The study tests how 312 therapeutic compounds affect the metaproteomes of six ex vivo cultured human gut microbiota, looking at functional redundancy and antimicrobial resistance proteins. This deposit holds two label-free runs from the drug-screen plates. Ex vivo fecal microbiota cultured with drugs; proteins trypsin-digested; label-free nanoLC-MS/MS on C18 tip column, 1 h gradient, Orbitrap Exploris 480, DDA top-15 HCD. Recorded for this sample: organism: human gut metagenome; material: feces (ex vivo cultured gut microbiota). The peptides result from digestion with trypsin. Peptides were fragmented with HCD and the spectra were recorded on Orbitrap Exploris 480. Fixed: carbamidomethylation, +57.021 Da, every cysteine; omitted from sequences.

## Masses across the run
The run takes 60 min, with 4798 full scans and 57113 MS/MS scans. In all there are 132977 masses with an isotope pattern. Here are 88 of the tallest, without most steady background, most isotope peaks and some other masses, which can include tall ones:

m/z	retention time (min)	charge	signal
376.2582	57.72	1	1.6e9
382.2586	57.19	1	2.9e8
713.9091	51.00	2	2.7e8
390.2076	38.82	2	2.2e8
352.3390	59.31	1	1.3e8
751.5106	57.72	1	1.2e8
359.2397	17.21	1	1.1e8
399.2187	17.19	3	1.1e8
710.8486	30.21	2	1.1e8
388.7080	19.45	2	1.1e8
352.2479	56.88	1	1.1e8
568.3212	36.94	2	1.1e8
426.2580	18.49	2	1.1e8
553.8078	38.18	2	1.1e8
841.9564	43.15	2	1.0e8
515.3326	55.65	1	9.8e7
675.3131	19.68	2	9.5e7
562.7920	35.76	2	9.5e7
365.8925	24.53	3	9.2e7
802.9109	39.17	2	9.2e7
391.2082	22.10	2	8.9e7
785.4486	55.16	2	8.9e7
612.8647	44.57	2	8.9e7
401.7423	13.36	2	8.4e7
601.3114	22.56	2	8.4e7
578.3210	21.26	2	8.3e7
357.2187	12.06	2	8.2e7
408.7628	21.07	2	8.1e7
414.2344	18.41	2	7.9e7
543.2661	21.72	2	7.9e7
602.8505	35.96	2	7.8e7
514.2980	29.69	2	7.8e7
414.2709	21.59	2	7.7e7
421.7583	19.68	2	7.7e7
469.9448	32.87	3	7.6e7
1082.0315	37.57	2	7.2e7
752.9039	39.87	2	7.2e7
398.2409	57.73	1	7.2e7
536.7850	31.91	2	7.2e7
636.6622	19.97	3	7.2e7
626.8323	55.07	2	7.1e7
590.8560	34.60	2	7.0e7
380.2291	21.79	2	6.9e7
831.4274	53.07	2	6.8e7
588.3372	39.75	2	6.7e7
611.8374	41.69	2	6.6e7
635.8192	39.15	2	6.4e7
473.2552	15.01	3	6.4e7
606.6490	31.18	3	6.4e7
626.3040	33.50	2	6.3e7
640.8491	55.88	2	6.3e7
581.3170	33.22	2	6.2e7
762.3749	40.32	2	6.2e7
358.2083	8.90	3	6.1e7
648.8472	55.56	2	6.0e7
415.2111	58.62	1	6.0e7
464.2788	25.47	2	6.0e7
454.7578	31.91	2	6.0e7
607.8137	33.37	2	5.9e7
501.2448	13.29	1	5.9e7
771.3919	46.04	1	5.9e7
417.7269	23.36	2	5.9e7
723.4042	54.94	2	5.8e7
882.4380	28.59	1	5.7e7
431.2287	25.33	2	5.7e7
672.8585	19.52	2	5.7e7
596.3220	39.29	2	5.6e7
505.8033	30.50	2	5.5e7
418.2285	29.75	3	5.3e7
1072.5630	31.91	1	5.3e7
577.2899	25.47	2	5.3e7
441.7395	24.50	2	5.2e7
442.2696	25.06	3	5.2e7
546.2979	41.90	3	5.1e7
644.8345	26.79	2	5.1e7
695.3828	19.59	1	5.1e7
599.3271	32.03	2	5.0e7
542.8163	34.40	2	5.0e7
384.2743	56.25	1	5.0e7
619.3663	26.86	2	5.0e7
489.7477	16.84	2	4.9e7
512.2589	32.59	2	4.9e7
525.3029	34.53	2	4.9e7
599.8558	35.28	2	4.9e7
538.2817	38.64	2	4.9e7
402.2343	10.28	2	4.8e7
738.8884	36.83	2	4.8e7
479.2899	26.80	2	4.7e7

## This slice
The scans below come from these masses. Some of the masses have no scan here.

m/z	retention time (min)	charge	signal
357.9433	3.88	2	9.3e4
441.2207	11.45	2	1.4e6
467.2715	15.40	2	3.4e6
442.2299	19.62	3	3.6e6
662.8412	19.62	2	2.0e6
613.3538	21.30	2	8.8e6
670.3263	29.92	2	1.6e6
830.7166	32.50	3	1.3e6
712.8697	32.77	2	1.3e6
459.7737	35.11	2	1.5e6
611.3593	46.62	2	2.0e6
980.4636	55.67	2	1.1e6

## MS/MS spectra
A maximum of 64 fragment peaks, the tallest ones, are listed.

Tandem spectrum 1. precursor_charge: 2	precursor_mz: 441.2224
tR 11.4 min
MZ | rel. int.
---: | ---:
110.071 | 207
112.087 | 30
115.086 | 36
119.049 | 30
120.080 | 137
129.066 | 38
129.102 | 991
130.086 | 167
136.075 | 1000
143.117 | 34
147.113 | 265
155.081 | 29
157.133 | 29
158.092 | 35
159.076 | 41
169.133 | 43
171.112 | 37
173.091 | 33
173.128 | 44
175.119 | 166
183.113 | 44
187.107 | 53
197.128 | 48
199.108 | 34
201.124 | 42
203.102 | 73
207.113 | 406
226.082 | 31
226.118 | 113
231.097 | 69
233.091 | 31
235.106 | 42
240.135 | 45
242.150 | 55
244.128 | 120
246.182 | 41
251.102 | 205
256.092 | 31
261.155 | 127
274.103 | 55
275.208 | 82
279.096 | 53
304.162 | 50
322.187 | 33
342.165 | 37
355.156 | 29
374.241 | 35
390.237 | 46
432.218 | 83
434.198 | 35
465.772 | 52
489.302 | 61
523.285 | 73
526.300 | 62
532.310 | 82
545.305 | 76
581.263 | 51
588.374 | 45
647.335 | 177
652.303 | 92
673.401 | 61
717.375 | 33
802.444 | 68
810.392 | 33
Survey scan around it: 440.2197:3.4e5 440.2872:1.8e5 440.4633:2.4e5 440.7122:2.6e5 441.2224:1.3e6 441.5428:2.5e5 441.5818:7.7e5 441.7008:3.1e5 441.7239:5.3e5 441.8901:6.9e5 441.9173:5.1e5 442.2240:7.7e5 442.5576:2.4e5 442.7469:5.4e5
Fragment annotation: 147.113 y1+; 261.155 y2+; 374.241 y3+; 532.310 y5+; 647.335 y6+; 810.392 y7+; 235.106 b2+; 129.102 y1-H2O+; 130.086 y1-NH3+; 244.128 y2-NH3+; 207.113 a2+; 432.218 parent-H2O++; 256.092 internal DGT-H2O; 274.103 internal DGT; 136.075 imm. Y
Peptide call: AYDGTLNK
Est. probability: 90%

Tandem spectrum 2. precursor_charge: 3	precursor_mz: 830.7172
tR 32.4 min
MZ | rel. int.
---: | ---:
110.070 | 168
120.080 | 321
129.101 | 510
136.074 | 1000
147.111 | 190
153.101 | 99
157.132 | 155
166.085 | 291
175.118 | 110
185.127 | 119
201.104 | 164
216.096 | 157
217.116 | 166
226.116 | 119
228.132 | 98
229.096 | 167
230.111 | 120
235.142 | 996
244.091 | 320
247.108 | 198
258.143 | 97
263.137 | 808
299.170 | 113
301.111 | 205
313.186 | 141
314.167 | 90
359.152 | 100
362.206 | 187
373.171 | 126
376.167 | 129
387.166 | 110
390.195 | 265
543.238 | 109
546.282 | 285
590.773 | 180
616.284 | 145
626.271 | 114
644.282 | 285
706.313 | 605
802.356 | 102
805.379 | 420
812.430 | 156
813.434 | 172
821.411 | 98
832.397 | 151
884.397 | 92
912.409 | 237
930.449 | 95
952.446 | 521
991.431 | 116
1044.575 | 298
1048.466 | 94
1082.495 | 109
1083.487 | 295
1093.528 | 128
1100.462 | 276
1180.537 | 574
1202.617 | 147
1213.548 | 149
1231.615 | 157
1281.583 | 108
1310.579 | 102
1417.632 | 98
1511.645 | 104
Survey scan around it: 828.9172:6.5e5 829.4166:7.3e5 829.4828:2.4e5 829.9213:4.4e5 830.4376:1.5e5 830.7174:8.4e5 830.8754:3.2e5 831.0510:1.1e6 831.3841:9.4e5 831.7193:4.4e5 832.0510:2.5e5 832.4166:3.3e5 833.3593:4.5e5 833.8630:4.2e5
Fragment annotation: 147.111 y1+; 390.195 y3+; 546.282 y5+; 706.313 y6+; 805.379 y7+; 952.446 y8+; 1083.487 y9+; 1180.537 y10+; 590.773 y10++; 1281.583 y11+; 1511.645 y13+; 912.409 y16++; 263.137 b2+; 362.206 b3+; 1310.579 b12+; 129.101 y1-H2O+; 258.143 y2-H2O+; 373.171 y3-NH3+; 884.397 b16-NH3++; 235.142 a2+; 201.104 internal PM-CO; 216.096 internal NE-CO; 229.096 internal PM; 244.091 internal NE; 247.108 internal VM(ox); 313.186 internal PSK; 359.152 internal KDD; 376.167 internal PMF; 543.238 internal PSKDD; 644.282 internal PSKDDT; 120.080 imm. F; 136.074 imm. Y
Peptide call: YVVM(ox)SAPSKDDTPMFVCGVNEK
Est. probability: 99%

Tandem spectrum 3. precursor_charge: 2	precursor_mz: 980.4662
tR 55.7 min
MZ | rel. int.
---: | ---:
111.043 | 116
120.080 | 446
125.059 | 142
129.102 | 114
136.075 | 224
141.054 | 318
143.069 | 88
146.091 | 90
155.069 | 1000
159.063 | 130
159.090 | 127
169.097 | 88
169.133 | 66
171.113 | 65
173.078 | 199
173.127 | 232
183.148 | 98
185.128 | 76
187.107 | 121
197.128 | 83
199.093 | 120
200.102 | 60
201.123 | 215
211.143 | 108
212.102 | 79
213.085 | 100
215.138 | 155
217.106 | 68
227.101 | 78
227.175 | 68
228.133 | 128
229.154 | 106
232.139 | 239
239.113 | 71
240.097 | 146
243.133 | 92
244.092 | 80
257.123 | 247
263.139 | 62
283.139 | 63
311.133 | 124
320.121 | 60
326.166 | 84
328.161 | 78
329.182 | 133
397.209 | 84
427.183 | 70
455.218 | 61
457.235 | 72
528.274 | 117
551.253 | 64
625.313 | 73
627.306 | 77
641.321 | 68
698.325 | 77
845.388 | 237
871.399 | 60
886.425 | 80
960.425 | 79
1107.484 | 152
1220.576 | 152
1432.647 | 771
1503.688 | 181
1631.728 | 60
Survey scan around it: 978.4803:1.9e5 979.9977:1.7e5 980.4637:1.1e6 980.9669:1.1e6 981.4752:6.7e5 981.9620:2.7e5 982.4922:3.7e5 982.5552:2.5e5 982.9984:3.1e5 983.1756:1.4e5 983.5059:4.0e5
Fragment annotation: 232.139 y2+; 551.253 y5+; 698.325 y6+; 845.388 y7+; 960.425 y8+; 1107.484 y9+; 1220.576 y10+; 1432.647 y12+; 1503.688 y13+; 1631.728 y14+; 201.123 b2+; 329.182 b3+; 457.235 b4+; 528.274 b5+; 871.399 y15-H2O++; 173.127 a2+; 320.121 internal FGD; 328.161 internal QQA; 397.209 internal APDI; 120.080 imm. F
Peptide call: TVQQAPDIFDFFFGDGR
Est. probability: 99%

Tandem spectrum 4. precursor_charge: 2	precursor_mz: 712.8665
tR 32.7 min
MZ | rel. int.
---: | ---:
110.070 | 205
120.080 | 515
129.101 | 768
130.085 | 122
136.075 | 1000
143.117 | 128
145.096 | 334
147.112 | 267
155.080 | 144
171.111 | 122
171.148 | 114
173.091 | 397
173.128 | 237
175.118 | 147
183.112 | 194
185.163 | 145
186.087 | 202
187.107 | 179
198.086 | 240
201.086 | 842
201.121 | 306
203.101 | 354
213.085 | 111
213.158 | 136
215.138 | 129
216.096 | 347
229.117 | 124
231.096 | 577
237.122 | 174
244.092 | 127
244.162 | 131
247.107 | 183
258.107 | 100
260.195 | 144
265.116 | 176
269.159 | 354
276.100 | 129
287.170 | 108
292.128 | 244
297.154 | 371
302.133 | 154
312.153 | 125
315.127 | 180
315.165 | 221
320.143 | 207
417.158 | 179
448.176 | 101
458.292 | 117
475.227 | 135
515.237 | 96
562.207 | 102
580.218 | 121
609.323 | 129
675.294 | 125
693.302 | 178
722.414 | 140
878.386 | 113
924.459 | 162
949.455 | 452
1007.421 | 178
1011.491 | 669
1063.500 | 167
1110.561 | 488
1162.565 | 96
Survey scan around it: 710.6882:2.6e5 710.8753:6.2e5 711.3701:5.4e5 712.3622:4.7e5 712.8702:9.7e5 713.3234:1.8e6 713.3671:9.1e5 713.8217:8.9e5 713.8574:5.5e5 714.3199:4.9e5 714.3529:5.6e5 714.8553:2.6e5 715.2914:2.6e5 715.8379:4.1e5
Fragment annotation: 147.112 y1+; 260.195 y2+; 609.323 y5+; 924.459 y8+; 1011.491 y9+; 1110.561 y10+; 216.096 b3+; 315.165 b4+; 129.101 y1-H2O+; 130.085 y1-NH3+; 198.086 b3-H2O+; 297.154 b4-H2O+; 287.170 a4+; 136.075 imm. Y
Peptide call: GGTVVSSDLGYELK
Est. probability: 99%

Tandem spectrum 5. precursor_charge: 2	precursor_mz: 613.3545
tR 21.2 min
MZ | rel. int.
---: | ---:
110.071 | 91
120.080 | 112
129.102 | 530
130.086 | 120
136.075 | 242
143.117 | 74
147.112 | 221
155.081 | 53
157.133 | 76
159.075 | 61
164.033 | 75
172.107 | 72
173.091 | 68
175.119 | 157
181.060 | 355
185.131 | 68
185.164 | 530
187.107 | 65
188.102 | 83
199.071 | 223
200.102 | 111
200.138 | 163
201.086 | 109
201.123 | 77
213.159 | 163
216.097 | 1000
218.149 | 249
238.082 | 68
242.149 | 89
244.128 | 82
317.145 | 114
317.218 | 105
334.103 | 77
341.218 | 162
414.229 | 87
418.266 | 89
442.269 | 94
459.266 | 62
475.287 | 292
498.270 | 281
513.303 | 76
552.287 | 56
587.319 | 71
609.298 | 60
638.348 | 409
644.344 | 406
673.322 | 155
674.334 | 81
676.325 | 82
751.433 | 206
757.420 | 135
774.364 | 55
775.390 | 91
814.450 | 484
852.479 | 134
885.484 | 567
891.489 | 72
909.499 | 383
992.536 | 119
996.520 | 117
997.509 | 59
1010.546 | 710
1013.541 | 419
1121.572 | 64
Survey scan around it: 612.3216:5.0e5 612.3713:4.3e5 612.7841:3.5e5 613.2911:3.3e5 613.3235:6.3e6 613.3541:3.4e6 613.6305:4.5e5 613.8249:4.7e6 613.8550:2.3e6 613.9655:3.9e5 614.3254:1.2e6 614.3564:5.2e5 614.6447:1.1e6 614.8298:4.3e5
Fragment annotation: 175.119 y1+; 459.266 y4+; 587.319 y5+; 644.344 y6+; 757.420 y7+; 814.450 y8+; 885.484 y9+; 1013.541 y10+; 213.159 b2+; 341.218 b3+; 996.520 y10-NH3+; 185.164 a2+; 242.149 internal AGL
Peptide call: VIQAGLGQNVAR
Est. probability: 99%

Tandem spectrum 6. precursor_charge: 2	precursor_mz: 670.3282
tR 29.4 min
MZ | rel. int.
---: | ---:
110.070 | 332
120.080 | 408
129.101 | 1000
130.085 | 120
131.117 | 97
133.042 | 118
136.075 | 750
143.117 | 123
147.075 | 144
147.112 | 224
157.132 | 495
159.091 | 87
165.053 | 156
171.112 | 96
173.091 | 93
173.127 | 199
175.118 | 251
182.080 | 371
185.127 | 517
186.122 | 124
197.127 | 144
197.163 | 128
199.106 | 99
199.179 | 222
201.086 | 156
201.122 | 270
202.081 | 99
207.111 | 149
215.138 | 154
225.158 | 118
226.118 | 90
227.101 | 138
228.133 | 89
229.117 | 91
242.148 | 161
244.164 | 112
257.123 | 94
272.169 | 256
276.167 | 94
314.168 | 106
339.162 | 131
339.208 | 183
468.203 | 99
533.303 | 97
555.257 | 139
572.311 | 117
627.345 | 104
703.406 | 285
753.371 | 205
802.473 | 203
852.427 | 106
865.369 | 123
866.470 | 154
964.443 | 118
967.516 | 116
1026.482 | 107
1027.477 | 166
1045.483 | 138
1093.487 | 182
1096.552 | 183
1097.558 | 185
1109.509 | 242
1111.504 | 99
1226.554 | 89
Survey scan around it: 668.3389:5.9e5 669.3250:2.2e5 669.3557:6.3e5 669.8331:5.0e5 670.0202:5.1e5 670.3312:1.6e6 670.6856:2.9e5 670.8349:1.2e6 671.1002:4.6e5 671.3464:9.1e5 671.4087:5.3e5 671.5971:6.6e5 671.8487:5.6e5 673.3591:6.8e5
Fragment annotation: -
Peptide call: none found

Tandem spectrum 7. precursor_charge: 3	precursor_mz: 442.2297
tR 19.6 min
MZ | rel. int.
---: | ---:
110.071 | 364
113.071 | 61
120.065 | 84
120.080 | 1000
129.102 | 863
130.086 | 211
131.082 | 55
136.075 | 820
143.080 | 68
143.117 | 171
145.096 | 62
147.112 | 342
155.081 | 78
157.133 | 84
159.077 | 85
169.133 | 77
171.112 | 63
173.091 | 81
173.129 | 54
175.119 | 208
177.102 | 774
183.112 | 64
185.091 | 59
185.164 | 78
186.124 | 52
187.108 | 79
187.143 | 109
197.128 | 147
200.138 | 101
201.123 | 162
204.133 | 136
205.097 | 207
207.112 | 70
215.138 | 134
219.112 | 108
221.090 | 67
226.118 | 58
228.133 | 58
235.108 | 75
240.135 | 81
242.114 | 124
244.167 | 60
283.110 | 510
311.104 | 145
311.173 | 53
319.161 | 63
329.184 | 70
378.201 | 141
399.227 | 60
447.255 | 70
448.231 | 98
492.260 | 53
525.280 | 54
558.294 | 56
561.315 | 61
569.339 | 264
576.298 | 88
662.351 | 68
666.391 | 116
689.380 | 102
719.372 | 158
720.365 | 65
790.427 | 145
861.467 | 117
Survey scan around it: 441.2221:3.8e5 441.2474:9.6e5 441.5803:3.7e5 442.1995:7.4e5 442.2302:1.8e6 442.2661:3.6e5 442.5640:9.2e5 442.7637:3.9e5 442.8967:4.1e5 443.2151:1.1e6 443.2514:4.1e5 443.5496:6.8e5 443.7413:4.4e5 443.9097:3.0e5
Fragment annotation: 147.112 y1+; 204.133 y2+; 319.161 y3+; 447.255 y4+; 576.298 y5+; 689.380 y6+; 790.427 y7+; 861.467 y8+; 525.280 y10++; 205.097 b2+; 129.102 y1-H2O+; 130.086 y1-NH3+; 186.124 y2-H2O+; 187.108 y2-NH3+; 558.294 y5-H2O+; 177.102 a2+; 120.080 imm. F
Peptide call: GFASTATLEKDGK
Est. probability: 99%

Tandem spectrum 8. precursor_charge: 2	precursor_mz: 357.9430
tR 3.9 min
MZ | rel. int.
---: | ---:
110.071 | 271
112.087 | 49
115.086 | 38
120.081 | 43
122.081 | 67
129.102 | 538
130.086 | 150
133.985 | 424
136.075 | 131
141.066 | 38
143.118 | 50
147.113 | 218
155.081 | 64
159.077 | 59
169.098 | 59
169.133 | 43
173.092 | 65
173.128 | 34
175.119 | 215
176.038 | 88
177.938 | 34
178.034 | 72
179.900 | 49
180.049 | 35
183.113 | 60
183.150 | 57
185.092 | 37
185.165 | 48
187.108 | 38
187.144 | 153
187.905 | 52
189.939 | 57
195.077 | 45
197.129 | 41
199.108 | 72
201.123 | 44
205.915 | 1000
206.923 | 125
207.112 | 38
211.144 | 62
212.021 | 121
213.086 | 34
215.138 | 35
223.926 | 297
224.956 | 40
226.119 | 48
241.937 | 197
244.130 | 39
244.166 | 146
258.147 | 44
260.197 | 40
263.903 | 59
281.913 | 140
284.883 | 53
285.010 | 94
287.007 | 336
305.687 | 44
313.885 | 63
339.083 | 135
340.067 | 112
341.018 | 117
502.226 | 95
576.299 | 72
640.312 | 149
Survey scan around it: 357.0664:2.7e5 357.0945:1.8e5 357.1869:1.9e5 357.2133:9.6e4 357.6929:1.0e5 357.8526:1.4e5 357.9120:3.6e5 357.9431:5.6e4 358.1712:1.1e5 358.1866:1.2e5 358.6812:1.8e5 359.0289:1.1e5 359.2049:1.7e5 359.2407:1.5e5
Fragment annotation: -
Peptide call: unassigned

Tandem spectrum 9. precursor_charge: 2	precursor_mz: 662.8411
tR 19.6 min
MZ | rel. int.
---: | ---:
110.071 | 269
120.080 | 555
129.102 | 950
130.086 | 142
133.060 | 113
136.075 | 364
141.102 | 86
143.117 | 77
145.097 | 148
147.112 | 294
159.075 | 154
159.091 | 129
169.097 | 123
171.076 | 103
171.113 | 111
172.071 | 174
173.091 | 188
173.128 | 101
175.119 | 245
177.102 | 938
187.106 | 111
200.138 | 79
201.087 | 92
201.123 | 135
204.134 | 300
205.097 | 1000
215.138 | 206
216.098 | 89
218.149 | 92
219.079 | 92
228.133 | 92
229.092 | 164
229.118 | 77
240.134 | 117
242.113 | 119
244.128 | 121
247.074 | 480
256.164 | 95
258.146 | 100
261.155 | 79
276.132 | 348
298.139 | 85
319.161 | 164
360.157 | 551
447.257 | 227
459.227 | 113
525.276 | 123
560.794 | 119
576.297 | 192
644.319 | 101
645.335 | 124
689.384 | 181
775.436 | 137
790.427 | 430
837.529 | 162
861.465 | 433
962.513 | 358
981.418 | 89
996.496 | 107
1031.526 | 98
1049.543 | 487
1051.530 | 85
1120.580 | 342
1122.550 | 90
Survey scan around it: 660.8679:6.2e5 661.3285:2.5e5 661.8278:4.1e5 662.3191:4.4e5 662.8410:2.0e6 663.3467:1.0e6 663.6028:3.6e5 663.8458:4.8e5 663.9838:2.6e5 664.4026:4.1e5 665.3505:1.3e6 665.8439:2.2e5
Same neutral mass as scan 7, in a different charge state and at about the same time. Recurring here: scan 7's y2+, y3+, y4+, y5+, y6+, y7+, y8+ and y10++.
Fragment annotation: 147.112 y1+; 204.134 y2+; 319.161 y3+; 447.257 y4+; 576.297 y5+; 689.384 y6+; 790.427 y7+; 861.465 y8+; 962.513 y9+; 1049.543 y10+; 525.276 y10++; 1120.580 y11+; 560.794 y11++; 205.097 b2+; 276.132 b3+; 129.102 y1-H2O+; 130.086 y1-NH3+; 187.106 y2-NH3+; 1031.526 y10-H2O+; 177.102 a2+; 145.097 internal TA-CO; 159.075 internal AS; 173.091 internal TA; 215.138 internal TL; 240.134 internal EK-H2O; 244.128 internal KD; 258.146 internal EK; 120.080 imm. F
Peptide call: GFASTATLEKDGK
Est. probability: 99%

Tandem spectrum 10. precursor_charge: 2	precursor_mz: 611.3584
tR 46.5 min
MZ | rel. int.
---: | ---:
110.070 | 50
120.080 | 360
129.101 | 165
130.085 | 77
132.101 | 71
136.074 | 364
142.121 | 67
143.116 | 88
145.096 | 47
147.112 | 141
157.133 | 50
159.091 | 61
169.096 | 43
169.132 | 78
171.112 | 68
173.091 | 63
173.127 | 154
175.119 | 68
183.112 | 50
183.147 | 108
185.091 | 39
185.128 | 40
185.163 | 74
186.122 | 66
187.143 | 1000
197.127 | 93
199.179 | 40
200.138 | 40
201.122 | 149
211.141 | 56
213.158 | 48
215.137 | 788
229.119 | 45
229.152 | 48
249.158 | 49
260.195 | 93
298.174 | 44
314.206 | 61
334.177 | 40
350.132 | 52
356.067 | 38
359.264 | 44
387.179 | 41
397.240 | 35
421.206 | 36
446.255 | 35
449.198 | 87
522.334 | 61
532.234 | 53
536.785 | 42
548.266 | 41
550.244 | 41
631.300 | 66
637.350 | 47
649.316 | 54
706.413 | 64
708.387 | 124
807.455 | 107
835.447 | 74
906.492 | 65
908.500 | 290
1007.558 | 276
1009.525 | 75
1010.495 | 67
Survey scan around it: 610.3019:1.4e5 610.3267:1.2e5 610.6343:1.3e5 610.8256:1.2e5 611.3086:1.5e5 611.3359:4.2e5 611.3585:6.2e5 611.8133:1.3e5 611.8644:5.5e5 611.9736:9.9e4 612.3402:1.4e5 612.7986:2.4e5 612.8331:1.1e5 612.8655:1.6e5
Fragment annotation: 147.112 y1+; 260.195 y2+; 359.264 y3+; 637.350 y5+; 708.387 y6+; 807.455 y7+; 908.500 y8+; 215.137 b2+; 314.206 b3+; 129.101 y1-H2O+; 130.085 y1-NH3+; 197.127 b2-H2O+; 397.240 b4-H2O+; 187.143 a2+; 143.116 internal VA-CO; 171.112 internal VA; 173.127 internal VT-CO; 183.112 internal VT-H2O; 185.163 internal LV-CO; 201.122 internal VT; 213.158 internal LV; 350.132 internal ADY; 449.198 internal VADY; 136.074 imm. Y
Peptide call: TLVTVADYVLK
Est. probability: 99%

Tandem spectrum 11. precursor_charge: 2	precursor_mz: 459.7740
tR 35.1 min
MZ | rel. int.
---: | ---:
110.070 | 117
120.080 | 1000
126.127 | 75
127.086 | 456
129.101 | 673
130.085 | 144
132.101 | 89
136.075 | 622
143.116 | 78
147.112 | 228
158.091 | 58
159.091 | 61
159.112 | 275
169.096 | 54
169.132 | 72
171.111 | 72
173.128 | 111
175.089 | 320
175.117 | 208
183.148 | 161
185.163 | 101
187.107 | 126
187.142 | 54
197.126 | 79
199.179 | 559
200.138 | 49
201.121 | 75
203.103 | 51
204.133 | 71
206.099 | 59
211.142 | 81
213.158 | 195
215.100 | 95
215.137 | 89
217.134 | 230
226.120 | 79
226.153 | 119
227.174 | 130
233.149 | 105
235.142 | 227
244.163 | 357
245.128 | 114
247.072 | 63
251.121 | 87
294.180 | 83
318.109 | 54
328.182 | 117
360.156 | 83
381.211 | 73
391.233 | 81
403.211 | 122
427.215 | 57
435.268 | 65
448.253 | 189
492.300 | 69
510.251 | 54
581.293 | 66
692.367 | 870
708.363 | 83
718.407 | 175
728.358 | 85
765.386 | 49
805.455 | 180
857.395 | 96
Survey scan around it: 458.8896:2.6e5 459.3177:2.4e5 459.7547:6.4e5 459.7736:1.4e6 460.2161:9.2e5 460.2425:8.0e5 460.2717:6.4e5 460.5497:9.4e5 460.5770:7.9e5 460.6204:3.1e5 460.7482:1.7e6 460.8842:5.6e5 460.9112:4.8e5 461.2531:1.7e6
Fragment annotation: 175.117 y1+; 435.268 y3+; 692.367 y6+; 805.455 y7+; 227.174 b2+; 158.091 y1-NH3+; 199.179 a2+; 120.080 imm. F
Peptide call: IIGAEFIR
Est. probability: 35%

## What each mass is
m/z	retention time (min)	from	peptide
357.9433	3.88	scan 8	unknown
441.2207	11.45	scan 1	AYDGTLNK
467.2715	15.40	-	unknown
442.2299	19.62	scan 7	GFASTATLEKDGK
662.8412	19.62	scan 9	GFASTATLEKDGK
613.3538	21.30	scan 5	VIQAGLGQNVAR
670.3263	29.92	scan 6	unknown
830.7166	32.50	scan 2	YVVM(ox)SAPSKDDTPMFVCGVNEK
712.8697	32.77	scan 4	GGTVVSSDLGYELK
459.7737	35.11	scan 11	IIGAEFIR (only a guess)
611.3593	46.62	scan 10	TLVTVADYVLK
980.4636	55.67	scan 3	TVQQAPDIFDFFFGDGR